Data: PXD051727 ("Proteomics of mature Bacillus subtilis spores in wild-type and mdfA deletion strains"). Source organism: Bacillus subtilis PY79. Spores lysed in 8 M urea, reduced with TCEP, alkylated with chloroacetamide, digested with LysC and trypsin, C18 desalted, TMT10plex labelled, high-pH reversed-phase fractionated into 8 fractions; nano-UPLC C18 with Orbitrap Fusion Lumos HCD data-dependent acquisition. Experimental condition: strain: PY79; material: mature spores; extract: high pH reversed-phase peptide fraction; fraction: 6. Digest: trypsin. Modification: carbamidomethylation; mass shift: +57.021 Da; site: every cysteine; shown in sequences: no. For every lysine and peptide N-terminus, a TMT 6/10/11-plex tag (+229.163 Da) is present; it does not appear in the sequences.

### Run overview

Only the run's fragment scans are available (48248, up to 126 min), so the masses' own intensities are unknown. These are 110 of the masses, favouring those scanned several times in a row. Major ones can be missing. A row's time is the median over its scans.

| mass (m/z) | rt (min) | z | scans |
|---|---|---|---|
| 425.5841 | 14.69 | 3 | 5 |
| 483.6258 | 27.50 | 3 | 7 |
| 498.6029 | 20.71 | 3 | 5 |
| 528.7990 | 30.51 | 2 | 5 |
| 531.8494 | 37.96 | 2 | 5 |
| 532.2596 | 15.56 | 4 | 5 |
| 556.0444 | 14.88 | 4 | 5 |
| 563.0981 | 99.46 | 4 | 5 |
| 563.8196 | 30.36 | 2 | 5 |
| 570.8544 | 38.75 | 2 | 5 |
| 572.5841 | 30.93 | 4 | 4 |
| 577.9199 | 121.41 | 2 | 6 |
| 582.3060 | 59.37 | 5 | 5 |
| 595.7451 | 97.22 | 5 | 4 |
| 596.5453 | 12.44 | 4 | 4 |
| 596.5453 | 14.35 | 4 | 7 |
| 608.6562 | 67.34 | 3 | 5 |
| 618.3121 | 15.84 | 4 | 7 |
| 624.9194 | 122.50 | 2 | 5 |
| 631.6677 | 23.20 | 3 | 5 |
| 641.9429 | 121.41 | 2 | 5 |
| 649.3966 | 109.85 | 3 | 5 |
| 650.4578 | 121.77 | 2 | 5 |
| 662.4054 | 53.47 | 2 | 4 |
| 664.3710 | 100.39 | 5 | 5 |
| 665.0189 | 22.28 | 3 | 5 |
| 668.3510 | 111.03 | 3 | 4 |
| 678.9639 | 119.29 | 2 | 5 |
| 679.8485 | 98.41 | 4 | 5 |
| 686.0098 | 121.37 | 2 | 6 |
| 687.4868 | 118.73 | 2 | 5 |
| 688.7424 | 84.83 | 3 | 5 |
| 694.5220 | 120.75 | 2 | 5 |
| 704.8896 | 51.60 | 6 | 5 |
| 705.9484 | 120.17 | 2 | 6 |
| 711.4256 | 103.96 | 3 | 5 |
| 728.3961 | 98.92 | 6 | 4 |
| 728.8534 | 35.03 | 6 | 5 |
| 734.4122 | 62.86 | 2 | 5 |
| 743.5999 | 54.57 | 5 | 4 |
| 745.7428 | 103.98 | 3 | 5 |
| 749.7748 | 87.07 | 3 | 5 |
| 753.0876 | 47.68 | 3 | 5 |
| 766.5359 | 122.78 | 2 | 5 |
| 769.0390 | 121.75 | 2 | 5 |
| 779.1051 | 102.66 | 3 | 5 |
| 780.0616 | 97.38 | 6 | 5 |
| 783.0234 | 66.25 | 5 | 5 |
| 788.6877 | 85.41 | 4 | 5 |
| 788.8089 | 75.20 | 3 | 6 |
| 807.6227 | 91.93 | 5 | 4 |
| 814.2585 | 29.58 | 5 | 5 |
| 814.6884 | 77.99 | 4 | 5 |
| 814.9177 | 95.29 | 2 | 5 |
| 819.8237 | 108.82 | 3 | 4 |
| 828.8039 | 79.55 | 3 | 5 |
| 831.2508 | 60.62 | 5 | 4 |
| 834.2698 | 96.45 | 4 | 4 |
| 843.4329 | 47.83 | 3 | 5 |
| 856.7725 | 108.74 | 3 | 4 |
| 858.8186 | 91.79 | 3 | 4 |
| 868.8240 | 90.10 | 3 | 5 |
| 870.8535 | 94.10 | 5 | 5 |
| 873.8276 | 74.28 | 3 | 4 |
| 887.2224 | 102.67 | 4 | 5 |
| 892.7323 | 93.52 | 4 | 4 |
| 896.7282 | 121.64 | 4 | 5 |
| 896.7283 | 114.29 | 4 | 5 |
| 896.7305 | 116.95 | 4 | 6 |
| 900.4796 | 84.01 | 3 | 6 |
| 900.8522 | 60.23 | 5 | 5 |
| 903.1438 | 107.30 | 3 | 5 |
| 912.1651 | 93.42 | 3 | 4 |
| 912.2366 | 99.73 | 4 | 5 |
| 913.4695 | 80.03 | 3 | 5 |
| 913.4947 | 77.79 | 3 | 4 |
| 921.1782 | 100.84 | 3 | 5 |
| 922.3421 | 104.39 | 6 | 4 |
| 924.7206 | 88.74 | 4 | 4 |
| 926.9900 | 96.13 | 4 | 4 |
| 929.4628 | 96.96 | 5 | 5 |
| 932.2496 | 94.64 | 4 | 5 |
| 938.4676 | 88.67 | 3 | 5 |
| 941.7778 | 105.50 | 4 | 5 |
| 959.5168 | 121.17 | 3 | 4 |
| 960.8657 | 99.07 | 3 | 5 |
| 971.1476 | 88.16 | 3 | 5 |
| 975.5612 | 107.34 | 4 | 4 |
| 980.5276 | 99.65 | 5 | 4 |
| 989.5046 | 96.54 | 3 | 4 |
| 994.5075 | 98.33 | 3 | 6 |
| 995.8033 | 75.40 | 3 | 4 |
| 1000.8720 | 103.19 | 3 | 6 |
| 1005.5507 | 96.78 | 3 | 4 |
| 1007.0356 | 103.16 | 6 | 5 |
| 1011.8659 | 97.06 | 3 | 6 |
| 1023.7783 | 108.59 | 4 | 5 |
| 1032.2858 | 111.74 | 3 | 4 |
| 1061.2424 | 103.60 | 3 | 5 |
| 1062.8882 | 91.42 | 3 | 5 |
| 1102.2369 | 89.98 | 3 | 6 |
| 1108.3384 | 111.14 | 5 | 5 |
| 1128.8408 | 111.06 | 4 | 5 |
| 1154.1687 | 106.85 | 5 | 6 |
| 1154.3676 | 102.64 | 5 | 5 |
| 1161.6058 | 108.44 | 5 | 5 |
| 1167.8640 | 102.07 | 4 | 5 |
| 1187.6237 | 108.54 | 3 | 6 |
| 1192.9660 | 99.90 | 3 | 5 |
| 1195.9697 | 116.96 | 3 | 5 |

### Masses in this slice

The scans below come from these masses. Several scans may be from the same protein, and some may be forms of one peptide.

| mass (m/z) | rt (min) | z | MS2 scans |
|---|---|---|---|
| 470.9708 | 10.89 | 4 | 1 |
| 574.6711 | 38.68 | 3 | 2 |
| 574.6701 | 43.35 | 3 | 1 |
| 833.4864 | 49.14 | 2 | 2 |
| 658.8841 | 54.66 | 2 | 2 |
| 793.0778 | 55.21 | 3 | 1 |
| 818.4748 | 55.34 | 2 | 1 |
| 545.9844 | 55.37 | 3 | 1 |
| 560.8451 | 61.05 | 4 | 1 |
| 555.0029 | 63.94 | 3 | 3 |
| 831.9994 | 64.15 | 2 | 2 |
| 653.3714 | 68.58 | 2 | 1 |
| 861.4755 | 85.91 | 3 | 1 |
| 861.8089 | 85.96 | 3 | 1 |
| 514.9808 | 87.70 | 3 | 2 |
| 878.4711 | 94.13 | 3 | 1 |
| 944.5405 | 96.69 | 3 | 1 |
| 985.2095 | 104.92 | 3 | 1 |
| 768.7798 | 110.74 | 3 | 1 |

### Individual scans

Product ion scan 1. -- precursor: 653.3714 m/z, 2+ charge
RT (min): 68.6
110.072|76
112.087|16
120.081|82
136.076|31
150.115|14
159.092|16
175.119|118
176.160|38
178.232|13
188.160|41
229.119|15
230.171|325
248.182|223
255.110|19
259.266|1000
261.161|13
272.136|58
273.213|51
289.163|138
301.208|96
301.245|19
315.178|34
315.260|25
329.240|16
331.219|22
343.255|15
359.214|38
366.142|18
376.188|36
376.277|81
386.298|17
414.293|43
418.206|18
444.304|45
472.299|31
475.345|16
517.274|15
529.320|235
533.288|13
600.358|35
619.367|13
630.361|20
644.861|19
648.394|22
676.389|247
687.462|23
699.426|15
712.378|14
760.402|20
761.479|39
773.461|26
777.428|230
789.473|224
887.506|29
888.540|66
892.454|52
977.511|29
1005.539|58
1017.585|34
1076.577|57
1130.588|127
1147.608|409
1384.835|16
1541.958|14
What it could be:
1. AIDFLVENR | near certain, 99%
Source protein: Trigger factor (tig, P80698)
Fragment annotation: 112.087 [immonium R-17], 120.081 [immonium F], 175.119 [y1], 230.171 [tag ion], 272.136 [y2-17], 273.213 [a1], 289.163 [y2], 301.208 [b1], 376.188 [int. IDF], 386.298 [a2], 414.293 [b2], 418.206 [y3], 517.274 [y4], 529.320 [b3], 630.361 [y5], 644.861 [precursor-17^2+], 648.394 [a4], 676.389 [b4], 760.402 [y6-17], 761.479 [a5], 777.428 [y6], 789.473 [b5], 888.540 [b6], 892.454 [y7], 1005.539 [y8], 1017.585 [b7]

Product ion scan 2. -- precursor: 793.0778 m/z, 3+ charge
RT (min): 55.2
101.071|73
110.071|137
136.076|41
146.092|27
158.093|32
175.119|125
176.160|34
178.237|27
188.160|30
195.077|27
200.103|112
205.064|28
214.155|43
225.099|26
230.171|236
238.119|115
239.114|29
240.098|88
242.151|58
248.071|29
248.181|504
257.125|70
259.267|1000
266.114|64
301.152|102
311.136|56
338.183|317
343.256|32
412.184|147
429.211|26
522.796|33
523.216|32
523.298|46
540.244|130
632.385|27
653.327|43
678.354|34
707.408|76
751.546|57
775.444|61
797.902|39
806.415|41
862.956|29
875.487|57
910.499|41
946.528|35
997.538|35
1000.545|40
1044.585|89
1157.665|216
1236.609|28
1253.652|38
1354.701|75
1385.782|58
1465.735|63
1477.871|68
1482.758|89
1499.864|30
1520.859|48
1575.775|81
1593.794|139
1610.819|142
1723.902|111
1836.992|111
What it could be: no peptide assigned

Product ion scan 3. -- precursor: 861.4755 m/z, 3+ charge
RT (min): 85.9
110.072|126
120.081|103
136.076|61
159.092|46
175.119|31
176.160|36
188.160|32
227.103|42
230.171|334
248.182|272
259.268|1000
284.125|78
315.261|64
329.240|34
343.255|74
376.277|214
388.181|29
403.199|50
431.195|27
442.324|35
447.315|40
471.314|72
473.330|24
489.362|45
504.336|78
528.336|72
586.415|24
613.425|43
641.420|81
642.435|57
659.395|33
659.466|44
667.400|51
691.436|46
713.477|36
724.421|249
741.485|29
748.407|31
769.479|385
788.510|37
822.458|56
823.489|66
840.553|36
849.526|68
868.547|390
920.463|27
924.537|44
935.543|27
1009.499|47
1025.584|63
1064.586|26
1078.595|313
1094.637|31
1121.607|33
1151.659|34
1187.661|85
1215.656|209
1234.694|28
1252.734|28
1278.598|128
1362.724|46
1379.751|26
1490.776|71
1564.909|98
What it could be:
1. IQGIQVPEGFCVTTVGYQK | near certain, 99%
Source protein: Rifampicin phosphotransferase (rph, O34309)
Fragment annotation: 120.081 [immonium F], 136.076 [immonium Y], 230.171 [tag ion], 284.125 [int. PEG], 315.261 [a1], 343.255 [b1], 376.277 [y1], 431.195 [int. PEGF], 471.314 [b2], 504.336 [y2], 528.336 [b3], 613.425 [a4], 641.420 [b4], 667.400 [y3], 724.421 [y4], 741.485 [a5], 769.479 [b5], 823.489 [y5], 840.553 [a6], 868.547 [b6], 924.537 [y6], 1025.584 [y7], 1094.637 [b8], 1151.659 [b9]
Likely also present: LQSTYIEGLLK (2+, m/z 862.02): 489.362 [y2], 659.395 [b4], 659.466 [y4], 788.510 [y5], 822.458 [b5], 935.543 [b6], 1064.586 [b7], 1121.607 [b8], 1234.694 [b9], 1252.734 [y9]

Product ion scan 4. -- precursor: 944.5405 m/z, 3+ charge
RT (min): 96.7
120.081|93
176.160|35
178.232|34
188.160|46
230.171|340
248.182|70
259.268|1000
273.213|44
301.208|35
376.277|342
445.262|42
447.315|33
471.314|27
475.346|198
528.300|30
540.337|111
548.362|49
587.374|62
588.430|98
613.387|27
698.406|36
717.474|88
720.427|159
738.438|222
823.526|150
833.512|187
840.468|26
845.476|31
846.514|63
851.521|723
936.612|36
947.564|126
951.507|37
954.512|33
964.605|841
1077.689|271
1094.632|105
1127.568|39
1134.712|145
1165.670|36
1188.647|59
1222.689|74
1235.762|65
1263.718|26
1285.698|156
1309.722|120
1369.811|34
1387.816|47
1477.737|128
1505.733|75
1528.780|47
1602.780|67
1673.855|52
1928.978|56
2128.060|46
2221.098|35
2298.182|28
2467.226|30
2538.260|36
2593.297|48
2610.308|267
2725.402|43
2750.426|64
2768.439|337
What it could be: unassigned

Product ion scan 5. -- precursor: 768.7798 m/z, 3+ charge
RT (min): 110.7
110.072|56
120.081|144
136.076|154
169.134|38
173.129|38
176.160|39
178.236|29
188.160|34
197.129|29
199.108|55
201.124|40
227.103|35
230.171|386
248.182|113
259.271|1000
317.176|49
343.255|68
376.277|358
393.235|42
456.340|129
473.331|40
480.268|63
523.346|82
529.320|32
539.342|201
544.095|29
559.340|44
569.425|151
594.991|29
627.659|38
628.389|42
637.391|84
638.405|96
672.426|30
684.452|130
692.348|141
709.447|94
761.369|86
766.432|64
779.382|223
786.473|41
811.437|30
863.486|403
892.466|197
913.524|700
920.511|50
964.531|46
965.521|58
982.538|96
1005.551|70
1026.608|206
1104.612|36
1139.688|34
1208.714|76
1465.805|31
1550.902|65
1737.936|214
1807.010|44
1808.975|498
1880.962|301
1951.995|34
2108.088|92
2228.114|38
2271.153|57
What it could be:
1. LLIDNDLLSLTPENFK with an M+1 precursor | near certain, 99%
Source protein: Uncharacterized membrane protein YobI (yobI, O34784)
Fragment annotation: 120.081 [immonium F], 230.171 [tag ion], 343.255 [b1], 376.277 [y1], 456.340 [b2], 523.346 [y2], 569.425 [b3], 637.391 [y3], 684.452 [b4], 766.432 [y4], 863.486 [y5], 913.524 [b6], 964.531 [y6], 1026.608 [b7], 1139.688 [b8], 1208.714 [b9-18]

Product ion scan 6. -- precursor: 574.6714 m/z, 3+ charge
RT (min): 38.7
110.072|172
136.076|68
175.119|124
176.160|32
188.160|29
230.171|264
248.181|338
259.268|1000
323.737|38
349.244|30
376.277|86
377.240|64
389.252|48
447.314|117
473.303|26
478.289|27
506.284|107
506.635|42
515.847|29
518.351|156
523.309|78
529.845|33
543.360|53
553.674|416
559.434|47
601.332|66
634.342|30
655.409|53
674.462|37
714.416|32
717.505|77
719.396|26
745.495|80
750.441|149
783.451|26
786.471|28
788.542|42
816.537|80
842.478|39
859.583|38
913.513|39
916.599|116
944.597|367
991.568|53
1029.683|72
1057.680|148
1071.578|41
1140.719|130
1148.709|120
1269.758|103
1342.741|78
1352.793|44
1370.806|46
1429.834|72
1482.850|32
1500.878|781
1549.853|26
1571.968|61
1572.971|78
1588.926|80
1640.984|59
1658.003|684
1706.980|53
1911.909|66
What it could be:
1. KSAAQLM[+15.9949]ETIR | very likely, 90%
Source protein: Dihydroxy-acid dehydratase (ilvD, P51785)
Fragment annotation: 175.119 [y1], 230.171 [tag ion], 389.252 [y3], 559.434 [a1], 601.332 [y5-64], 674.462 [b2], 714.416 [y6-64], 717.505 [a3], 745.495 [b3], 788.542 [a4], 816.537 [b4], 842.478 [y7-64], 913.513 [y8-64], 916.599 [a5], 944.597 [b5], 1029.683 [a6], 1057.680 [b6], 1071.578 [y10-64], 1140.719 [b7-64], 1269.758 [b8-64], 1370.806 [b9-64]

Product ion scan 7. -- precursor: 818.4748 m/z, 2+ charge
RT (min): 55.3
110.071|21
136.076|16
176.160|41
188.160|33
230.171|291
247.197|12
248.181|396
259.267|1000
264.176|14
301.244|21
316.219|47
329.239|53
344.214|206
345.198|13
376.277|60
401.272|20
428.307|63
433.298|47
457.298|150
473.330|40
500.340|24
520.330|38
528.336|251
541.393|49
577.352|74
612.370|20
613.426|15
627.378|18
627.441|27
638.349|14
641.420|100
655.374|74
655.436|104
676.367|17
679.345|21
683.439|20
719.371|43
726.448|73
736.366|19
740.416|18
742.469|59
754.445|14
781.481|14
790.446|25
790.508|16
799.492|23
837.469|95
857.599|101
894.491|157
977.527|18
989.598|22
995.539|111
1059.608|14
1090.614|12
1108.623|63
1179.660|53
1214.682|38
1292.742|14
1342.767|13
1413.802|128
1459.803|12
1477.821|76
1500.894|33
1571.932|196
What it could be:
1. NIALTGPYGSGK | near certain, 99%
Source protein: Uncharacterized membrane protein YobI (yobI, O34784)
Fragment annotation: 136.076 [immonium Y], 230.171 [tag ion], 316.219 [a1], 344.214 [b1], 376.277 [y1], 433.298 [y2], 457.298 [b2], 500.340 [a3], 520.330 [y3], 528.336 [b3], 577.352 [y4], 613.426 [a4], 641.420 [b4], 740.416 [y5], 742.469 [b5], 781.481 [b6-18], 799.492 [b6], 837.469 [y6], 894.491 [y7], 977.527 [y8-18], 995.539 [y8], 1059.608 [b8], 1090.614 [y9-18], 1108.623 [y9], 1179.660 [y10], 1292.742 [y11]

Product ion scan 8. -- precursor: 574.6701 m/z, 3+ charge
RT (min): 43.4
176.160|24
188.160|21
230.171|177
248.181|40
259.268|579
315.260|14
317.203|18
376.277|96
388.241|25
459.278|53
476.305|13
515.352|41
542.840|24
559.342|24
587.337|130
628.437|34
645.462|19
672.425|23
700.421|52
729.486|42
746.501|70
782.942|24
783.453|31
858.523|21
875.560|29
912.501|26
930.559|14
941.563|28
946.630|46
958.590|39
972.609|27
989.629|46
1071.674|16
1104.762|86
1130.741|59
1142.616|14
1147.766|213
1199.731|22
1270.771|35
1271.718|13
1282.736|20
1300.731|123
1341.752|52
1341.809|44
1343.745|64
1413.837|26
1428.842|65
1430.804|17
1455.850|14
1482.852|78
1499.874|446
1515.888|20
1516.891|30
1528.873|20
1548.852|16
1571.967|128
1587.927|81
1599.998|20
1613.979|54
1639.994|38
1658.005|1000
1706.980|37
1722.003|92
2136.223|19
What it could be:
1. SAAQLM[+15.9949]ETIRK | very likely, 90%
Source protein: Dihydroxy-acid dehydratase (ilvD, P51785)
Fragment annotation: 230.171 [tag ion], 317.203 [b1], 376.277 [y1], 388.241 [b2], 459.278 [b3], 515.352 [y2-17], 559.342 [a4], 587.337 [b4], 628.437 [y3-17], 645.462 [y3], 672.425 [a5], 700.421 [b5], 729.486 [y4-17], 783.453 [b6-64], 858.523 [y5-17], 875.560 [y5], 912.501 [b7-64], 958.590 [y6-64], 1071.674 [y7-64], 1199.731 [y8-64], 1270.771 [y9-64], 1282.736 [b10-64], 1341.809 [y10-64], 1722.003 [precursor]

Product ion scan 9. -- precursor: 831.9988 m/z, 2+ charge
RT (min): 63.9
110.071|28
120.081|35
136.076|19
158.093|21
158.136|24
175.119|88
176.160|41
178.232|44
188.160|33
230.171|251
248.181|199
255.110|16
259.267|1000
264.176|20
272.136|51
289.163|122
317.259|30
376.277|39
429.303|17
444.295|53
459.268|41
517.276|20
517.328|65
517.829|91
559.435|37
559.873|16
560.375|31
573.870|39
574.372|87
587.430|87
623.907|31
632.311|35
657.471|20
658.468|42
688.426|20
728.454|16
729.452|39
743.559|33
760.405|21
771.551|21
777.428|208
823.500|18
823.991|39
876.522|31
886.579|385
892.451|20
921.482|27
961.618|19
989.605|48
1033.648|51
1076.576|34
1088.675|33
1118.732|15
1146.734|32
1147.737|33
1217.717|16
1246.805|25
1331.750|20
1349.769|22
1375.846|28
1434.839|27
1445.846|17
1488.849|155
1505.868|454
Relative to scan 1, the neutral mass is about 357.25 Da heavier. Shared peaks include that scan's y1, y2, y4, y6 and y7. Shifted by that mass: scan 1's b1 to 658.468 (b2 here), b2 to 771.551 (b3 here), b3 to 886.579 (b4 here), b4 to 1033.648 (b5 here), b5 to 1146.734 (b6 here).
What it could be:
1. KAIDFLVENR | near certain, 99%
Source protein: Trigger factor (tig, P80698)
Fragment annotation: 120.081 [immonium F], 158.093 [y1-17], 175.119 [y1], 230.171 [tag ion], 272.136 [y2-17], 289.163 [y2], 517.276 [y4], 517.328 [b5^2+], 559.435 [a1], 573.870 [b6^2+], 587.430 [b1], 658.468 [b2], 743.559 [a3], 760.405 [y6-17], 771.551 [b3], 777.428 [y6], 886.579 [b4], 892.451 [y7], 1033.648 [b5], 1076.576 [y9], 1118.732 [a6], 1146.734 [b6], 1147.737 [b6 M+1]

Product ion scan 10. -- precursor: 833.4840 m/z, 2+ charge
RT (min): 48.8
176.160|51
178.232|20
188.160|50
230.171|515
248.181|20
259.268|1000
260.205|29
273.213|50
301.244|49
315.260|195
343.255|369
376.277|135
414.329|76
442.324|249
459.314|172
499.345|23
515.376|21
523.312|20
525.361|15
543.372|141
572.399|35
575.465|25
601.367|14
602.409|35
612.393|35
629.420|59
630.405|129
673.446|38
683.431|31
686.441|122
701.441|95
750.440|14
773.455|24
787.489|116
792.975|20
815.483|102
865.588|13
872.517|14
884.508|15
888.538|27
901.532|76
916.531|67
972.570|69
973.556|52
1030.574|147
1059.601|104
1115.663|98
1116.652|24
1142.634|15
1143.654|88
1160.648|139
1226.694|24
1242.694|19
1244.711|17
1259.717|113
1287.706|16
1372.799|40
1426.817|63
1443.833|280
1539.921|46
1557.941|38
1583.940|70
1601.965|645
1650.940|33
What it could be:
1. LVTSANTGGIM[+15.9949]K | near certain, 99%
Source protein: Dihydroxy-acid dehydratase (ilvD, P51785)
Fragment annotation: 230.171 [tag ion], 315.260 [a1], 343.255 [b1], 376.277 [y1], 414.329 [a2], 442.324 [b2], 459.314 [y2-64], 515.376 [a3], 523.312 [y2], 525.361 [b3-18], 543.372 [b3], 572.399 [y3-64], 602.409 [a4], 612.393 [b4-18], 629.420 [y4-64], 630.405 [b4], 673.446 [a5], 683.431 [b5-18], 686.441 [y5-64], 701.441 [b5], 750.440 [y5], 787.489 [a6], 815.483 [b6], 888.538 [a7], 901.532 [y7-64], 916.531 [b7], 972.570 [y8-64], 973.556 [b8], 1030.574 [b9], 1059.601 [y9-64], 1115.663 [a10], 1143.654 [b10], 1160.648 [y10-64], 1226.694 [b11-64], 1259.717 [y11-64]

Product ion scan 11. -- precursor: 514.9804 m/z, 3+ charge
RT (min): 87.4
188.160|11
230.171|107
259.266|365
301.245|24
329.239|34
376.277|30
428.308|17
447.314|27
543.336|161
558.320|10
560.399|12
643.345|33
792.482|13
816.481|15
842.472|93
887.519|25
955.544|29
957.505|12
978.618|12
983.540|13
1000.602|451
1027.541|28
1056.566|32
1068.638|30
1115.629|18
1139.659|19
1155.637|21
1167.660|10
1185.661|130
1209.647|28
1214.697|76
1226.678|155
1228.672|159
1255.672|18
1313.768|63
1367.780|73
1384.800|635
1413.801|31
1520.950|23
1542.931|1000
What it could be: no reliable match

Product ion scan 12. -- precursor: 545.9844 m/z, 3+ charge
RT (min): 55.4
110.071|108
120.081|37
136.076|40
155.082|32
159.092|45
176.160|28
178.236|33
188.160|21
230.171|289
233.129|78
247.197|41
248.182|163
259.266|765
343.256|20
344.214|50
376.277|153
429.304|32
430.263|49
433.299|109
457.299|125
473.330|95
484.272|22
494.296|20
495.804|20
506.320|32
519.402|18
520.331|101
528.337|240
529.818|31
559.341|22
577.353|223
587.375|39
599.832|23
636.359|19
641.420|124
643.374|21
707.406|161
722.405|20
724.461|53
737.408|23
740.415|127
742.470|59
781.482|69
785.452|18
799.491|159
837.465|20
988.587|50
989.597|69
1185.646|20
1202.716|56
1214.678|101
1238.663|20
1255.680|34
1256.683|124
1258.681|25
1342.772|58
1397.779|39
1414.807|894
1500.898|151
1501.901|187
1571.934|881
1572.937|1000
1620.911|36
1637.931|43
The same neutral mass as scan 7, in a different charge state and at about the same time. Recurring here: scan 7's b5, b6, y1, y2, y3, y4, y5 and y6.
What it could be:
1. NIALTGPYGSGK | very likely, 90%
Source protein: Uncharacterized membrane protein YobI (yobI, O34784)
Fragment annotation: 136.076 [immonium Y], 230.171 [tag ion], 344.214 [b1], 376.277 [y1], 429.304 [a2], 433.299 [y2], 457.299 [b2], 520.331 [y3], 528.337 [b3], 559.341 [y4-18], 577.353 [y4], 641.420 [b4], 722.405 [y5-18], 724.461 [b5-18], 740.415 [y5], 742.470 [b5], 781.482 [b6-18], 799.491 [b6], 837.465 [y6], 1185.646 [b10-18]

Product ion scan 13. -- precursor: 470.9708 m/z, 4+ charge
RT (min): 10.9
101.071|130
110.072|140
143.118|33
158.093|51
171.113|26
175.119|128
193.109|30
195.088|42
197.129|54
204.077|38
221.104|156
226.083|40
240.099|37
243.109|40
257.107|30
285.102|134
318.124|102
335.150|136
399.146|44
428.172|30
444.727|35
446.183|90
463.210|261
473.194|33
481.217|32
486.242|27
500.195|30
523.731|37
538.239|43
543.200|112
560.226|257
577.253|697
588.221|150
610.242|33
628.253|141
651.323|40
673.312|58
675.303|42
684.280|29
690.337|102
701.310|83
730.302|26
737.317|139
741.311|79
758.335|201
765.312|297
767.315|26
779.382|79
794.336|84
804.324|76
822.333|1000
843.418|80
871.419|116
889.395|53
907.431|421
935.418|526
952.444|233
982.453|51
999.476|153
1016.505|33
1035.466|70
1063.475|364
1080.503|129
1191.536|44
What it could be: no reliable match

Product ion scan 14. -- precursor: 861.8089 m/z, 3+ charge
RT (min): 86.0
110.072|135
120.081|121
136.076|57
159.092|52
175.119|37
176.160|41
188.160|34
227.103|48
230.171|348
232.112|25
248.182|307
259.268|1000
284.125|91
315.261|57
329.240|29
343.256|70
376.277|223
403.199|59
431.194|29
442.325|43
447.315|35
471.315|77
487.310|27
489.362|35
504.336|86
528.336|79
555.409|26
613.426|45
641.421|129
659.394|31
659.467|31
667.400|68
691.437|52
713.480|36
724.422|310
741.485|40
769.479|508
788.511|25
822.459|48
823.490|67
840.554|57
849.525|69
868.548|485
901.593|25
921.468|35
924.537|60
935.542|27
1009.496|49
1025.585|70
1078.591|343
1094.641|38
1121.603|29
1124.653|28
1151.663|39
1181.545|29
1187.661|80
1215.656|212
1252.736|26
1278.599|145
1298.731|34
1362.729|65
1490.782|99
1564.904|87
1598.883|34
What it could be:
1. IQGIQVPEGFCVTTVGYQK with an M+1 precursor | near certain, 99%
Source protein: Rifampicin phosphotransferase (rph, O34309)
Fragment annotation: 120.081 [immonium F], 136.076 [immonium Y], 230.171 [tag ion], 284.125 [int. PEG], 315.261 [a1], 343.256 [b1], 376.277 [y1], 431.194 [int. PEGF], 471.315 [b2], 487.310 [y2-17], 504.336 [y2], 528.336 [b3], 613.426 [a4], 641.421 [b4], 667.400 [y3], 724.422 [y4], 741.485 [a5], 769.479 [b5], 823.490 [y5], 840.554 [a6], 868.548 [b6], 924.537 [y6], 1025.585 [y7], 1094.641 [b8], 1124.653 [y8], 1151.663 [b9], 1298.731 [b10]

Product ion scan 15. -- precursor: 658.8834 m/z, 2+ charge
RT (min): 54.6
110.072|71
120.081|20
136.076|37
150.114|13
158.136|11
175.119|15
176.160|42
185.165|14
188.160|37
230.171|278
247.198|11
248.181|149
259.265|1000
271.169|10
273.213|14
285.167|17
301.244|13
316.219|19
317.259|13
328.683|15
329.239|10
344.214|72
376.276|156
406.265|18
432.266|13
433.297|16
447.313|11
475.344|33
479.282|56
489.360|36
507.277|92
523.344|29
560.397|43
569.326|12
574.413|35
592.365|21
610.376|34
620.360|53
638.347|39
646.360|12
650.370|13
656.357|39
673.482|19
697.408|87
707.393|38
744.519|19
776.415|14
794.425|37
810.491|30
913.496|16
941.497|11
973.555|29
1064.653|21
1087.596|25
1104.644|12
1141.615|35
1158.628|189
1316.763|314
What it could be:
1. NYISSFK | near certain, 99%
Source protein: Uncharacterized membrane protein YobI (yobI, O34784)
Fragment annotation: 120.081 [immonium F], 136.076 [immonium Y], 230.171 [tag ion], 316.219 [a1], 344.214 [b1], 376.276 [y1], 479.282 [a2], 507.277 [b2], 523.344 [y2], 592.365 [a3], 610.376 [y3], 620.360 [b3], 650.370 [precursor-17^2+], 697.408 [y4], 707.393 [b4], 776.415 [b5-18], 794.425 [b5], 810.491 [y5], 913.496 [a6], 941.497 [b6], 973.555 [y6], 1316.763 [precursor]

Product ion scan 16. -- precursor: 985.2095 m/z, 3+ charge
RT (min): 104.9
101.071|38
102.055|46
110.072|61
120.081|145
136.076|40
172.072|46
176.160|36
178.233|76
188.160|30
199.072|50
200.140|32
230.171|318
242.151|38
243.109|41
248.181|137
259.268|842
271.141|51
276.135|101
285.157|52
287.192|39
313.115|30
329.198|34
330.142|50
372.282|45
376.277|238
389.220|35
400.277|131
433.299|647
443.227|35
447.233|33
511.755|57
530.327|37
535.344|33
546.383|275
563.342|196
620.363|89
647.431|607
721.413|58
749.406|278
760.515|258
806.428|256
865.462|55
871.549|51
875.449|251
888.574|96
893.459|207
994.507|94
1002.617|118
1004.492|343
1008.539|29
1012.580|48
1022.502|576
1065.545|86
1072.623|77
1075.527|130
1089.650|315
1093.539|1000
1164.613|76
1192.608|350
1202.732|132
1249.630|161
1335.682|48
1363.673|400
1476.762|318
What it could be:
1. GIYGEGSEAVGNIFQISNQITLGK | near certain, 99%
Source protein: Protein-arginine kinase (mcsB, P37570)
Fragment annotation: 101.071 [immonium Q], 102.055 [immonium E], 120.081 [immonium F], 136.076 [immonium Y], 172.072 [int. GN], 230.171 [tag ion], 242.151 [int. QI], 243.109 [int. NQ], 271.141 [int. VGN], 276.135 [int. FQ], 285.157 [int. GNI], 287.192 [b1], 330.142 [int. SNQ], 372.282 [a2], 376.277 [y1], 389.220 [int. IFQ], 400.277 [b2], 433.299 [y2], 443.227 [int. QISN], 535.344 [a3], 546.383 [y3], 563.342 [b3], 620.363 [b4], 647.431 [y4], 721.413 [a5], 749.406 [b5], 760.515 [y5], 806.428 [b6], 865.462 [a7], 871.549 [y6-17], 875.449 [b7-18], 888.574 [y6], 893.459 [b7], 994.507 [a8], 1002.617 [y7], 1004.492 [b8-18], 1022.502 [b8], 1065.545 [a9], 1072.623 [y8-17], 1075.527 [b9-18], 1089.650 [y8], 1093.539 [b9], 1164.613 [a10], 1192.608 [b10], 1202.732 [y9], 1249.630 [b11], 1335.682 [a12], 1363.673 [b12], 1476.762 [b13]

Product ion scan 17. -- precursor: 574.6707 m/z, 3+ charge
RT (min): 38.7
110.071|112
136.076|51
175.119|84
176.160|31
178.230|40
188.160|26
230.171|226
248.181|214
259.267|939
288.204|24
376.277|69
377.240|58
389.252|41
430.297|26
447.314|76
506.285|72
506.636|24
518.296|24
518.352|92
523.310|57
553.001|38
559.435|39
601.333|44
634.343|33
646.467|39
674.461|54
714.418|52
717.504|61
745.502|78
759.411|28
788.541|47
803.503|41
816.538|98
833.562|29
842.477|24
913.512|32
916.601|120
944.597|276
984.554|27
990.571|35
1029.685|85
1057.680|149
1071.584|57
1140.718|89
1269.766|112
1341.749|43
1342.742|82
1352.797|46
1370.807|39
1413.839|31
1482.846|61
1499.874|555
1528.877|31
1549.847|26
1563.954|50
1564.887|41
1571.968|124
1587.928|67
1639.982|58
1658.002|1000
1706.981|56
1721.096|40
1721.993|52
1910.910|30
Same precursor as scan 6 and at about the same time. Recurring here: that scan's b2, b3, b4, b5, b6, y1 and y3.
What it could be:
1. KSAAQLM[+15.9949]ETIR | near certain, 99%
Source protein: Dihydroxy-acid dehydratase (ilvD, P51785)
Fragment annotation: 175.119 [y1], 230.171 [tag ion], 288.204 [y2], 389.252 [y3], 518.296 [y4], 559.435 [a1], 601.333 [y5-64], 646.467 [a2], 674.461 [b2], 714.418 [y6-64], 717.504 [a3], 745.502 [b3], 788.541 [a4], 816.538 [b4], 842.477 [y7-64], 913.512 [y8-64], 916.601 [a5], 944.597 [b5], 984.554 [y9-64], 1029.685 [a6], 1057.680 [b6], 1071.584 [y10-64], 1140.718 [b7-64], 1269.766 [b8-64], 1370.807 [b9-64]

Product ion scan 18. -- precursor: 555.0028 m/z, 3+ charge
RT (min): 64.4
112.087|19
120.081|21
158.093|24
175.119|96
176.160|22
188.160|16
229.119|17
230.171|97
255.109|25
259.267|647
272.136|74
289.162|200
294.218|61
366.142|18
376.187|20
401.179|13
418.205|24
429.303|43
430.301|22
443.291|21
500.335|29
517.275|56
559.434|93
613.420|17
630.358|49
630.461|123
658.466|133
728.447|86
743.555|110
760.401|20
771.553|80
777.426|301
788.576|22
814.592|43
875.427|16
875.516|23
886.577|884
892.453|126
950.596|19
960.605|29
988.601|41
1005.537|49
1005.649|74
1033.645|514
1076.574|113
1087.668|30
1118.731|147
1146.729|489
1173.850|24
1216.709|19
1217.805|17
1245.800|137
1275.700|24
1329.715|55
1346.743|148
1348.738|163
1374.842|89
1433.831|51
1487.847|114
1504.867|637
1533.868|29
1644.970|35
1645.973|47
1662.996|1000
The same neutral mass as scan 9, in a different charge state and at about the same time. The peaks in common include scan 9's b5, b6, y1, y2, y4, y6, y7 and y9.
What it could be:
1. KAIDFLVENR | near certain, 99%
Source protein: Trigger factor (tig, P80698)
Fragment annotation: 112.087 [immonium R-17], 120.081 [immonium F], 158.093 [y1-17], 175.119 [y1], 229.119 [int. ID], 230.171 [tag ion], 272.136 [y2-17], 289.162 [y2], 294.218 [b1^2+], 376.187 [int. IDF], 401.179 [y3-17], 418.205 [y3], 517.275 [y4], 559.434 [a1], 630.358 [y5], 658.466 [b2], 743.555 [a3], 760.401 [y6-17], 771.553 [b3], 777.426 [y6], 875.427 [y7-17], 886.577 [b4], 892.453 [y7], 1005.537 [y8], 1005.649 [a5], 1033.645 [b5], 1076.574 [y9], 1118.731 [a6], 1146.729 [b6], 1217.805 [a7], 1245.800 [b7], 1374.842 [b8], 1662.996 [precursor]

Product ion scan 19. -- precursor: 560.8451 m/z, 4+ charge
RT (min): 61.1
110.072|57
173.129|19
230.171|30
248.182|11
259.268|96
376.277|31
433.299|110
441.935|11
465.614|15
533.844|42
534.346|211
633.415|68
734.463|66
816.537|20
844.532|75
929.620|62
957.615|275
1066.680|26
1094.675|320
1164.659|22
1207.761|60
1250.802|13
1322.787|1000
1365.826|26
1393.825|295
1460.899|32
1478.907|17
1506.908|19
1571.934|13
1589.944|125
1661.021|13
What it could be:
1. KEGALHLDALTVTGK | near certain, 99%
Source protein: Dihydroxy-acid dehydratase (ilvD, P51785)
Fragment annotation: 110.072 [immonium H], 230.171 [tag ion], 376.277 [y1], 433.299 [y2], 534.346 [y3], 633.415 [y4], 734.463 [y5], 816.537 [a4], 844.532 [b4], 929.620 [a5], 957.615 [b5], 1066.680 [a6], 1094.675 [b6], 1207.761 [b7], 1322.787 [b8], 1365.826 [a9], 1393.825 [b9], 1478.907 [a10], 1506.908 [b10], 1589.944 [b11-18]

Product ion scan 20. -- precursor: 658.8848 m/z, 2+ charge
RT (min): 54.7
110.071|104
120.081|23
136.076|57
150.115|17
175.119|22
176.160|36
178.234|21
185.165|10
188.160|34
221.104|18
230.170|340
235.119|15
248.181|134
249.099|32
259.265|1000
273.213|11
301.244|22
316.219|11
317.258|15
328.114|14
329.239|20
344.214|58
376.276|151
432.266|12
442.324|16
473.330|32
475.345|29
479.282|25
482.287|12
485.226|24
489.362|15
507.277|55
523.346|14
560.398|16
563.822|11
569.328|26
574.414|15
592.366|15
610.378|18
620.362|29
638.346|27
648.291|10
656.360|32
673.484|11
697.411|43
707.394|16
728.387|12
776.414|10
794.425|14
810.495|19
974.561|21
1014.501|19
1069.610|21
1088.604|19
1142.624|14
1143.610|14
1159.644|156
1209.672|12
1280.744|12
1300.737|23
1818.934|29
Same precursor as scan 15 and at about the same time. Shared peaks include scan 15's b3, b4, b5, y1, y2, y3, y4 and y5.
What it could be:
1. NYISSFK | near certain, 99%
Source protein: Uncharacterized membrane protein YobI (yobI, O34784)
Fragment annotation: 120.081 [immonium F], 136.076 [immonium Y], 230.170 [tag ion], 316.219 [a1], 344.214 [b1], 376.276 [y1], 479.282 [a2], 507.277 [b2], 523.346 [y2], 592.366 [a3], 610.378 [y3], 620.362 [b3], 697.411 [y4], 707.394 [b4], 776.414 [b5-18], 794.425 [b5], 810.495 [y5]

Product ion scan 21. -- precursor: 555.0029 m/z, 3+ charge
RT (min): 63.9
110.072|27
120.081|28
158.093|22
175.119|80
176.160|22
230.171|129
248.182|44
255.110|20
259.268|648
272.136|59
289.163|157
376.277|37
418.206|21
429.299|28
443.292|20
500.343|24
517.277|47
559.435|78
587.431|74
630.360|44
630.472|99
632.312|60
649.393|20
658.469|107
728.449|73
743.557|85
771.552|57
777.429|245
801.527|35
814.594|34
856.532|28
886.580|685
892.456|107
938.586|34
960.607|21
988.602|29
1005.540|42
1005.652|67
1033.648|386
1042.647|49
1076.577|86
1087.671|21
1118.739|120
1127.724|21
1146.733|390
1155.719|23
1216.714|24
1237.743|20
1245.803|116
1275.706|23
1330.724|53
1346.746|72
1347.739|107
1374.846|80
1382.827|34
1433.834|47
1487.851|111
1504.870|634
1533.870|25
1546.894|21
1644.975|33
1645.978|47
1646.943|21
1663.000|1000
The same precursor as scan 18. Recurring here: that scan's y2, y3, y4, y5, y6, y7, y8 and y9.
What it could be:
1. KAIDFLVENR | near certain, 99%
Source protein: Trigger factor (tig, P80698)
Fragment annotation: 120.081 [immonium F], 158.093 [y1-17], 175.119 [y1], 230.171 [tag ion], 272.136 [y2-17], 289.163 [y2], 418.206 [y3], 517.277 [y4], 559.435 [a1], 587.431 [b1], 630.360 [y5], 630.472 [a2], 658.469 [b2], 743.557 [a3], 771.552 [b3], 777.429 [y6], 886.580 [b4], 892.456 [y7], 1005.540 [y8], 1005.652 [a5], 1033.648 [b5], 1076.577 [y9], 1118.739 [a6], 1146.733 [b6], 1245.803 [b7], 1374.846 [b8], 1663.000 [precursor]

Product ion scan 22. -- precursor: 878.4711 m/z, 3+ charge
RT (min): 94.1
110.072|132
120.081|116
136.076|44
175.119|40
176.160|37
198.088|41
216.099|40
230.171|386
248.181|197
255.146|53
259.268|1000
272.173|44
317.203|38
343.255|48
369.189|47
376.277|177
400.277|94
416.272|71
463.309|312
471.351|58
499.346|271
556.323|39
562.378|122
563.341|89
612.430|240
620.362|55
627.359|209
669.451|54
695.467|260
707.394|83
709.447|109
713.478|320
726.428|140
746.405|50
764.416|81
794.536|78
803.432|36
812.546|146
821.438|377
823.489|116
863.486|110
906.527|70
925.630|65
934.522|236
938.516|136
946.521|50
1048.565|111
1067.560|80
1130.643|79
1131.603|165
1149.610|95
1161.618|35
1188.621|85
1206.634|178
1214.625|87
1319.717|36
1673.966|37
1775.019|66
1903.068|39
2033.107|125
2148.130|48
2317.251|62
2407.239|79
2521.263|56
What it could be:
1. SVFGSGGLNTGIVFEN[+0.9840]NFVSK with an M+1 precursor | very likely, 85%
2. something unlisted | long shot, 15%
Source protein: Spore germination protein-like protein YpzD (ypzD, O32013)
Fragment annotation: 120.081 [immonium F], 230.171 [tag ion], 317.203 [b1], 376.277 [y1], 416.272 [b2], 463.309 [y2], 562.378 [y3], 563.341 [b3], 620.362 [b4], 707.394 [b5], 709.447 [y4], 746.405 [b6-18], 764.416 [b6], 803.432 [b7-18], 821.438 [b7], 823.489 [y5], 906.527 [a8], 934.522 [b8], 938.516 [y6], 1048.565 [b9], 1067.560 [y7], 1131.603 [b10-18], 1149.610 [b10], 1188.621 [b11-18], 1206.634 [b11], 1214.625 [y8], 1319.717 [b12]

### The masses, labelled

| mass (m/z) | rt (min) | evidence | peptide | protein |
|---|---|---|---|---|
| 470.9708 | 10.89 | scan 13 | not assigned | - |
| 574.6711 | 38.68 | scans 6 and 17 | KSAAQLM[+15.9949]ETIR | ilvD |
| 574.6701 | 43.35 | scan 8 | SAAQLM[+15.9949]ETIRK | ilvD |
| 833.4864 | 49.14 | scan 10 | LVTSANTGGIM[+15.9949]K | ilvD |
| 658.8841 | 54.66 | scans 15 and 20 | NYISSFK | yobI |
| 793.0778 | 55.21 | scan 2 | not assigned | - |
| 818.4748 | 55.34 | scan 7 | NIALTGPYGSGK | yobI |
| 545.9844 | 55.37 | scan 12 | NIALTGPYGSGK | yobI |
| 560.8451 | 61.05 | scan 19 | KEGALHLDALTVTGK | ilvD |
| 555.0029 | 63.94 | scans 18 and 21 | KAIDFLVENR | tig |
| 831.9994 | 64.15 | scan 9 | KAIDFLVENR | tig |
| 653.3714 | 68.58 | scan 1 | AIDFLVENR | tig |
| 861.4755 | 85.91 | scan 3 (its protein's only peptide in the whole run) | IQGIQVPEGFCVTTVGYQK | rph (rests on one peptide) |
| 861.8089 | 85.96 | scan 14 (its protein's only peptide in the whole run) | IQGIQVPEGFCVTTVGYQK with an M+1 precursor | rph (rests on one peptide) |
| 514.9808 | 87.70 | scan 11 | not assigned | - |
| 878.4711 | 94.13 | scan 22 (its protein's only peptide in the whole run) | SVFGSGGLNTGIVFEN[+0.9840]NFVSK with an M+1 precursor | ypzD (rests on one peptide) |
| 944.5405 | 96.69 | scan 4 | not assigned | - |
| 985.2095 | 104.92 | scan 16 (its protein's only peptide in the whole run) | GIYGEGSEAVGNIFQISNQITLGK | mcsB (rests on one peptide) |
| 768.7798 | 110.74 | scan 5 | LLIDNDLLSLTPENFK with an M+1 precursor | yobI |

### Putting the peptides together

- Scans 1, 9, 18 and 21: 2 peptides of Trigger factor (tig, P80698). These scans cover residues 415-424 of its 424 residues.
- Scans 5, 7, 12, 15 and 20: 3 peptides of Uncharacterized membrane protein YobI (yobI, O34784). These scans cover residues 60-71, 1010-1025 and 1182-1188 of its 1201 residues.
- Scans 6, 8, 10, 17 and 19: 4 peptides of Dihydroxy-acid dehydratase (ilvD, P51785). These scans cover residues 234-245, 334-348 and 546-557 of its 558 residues.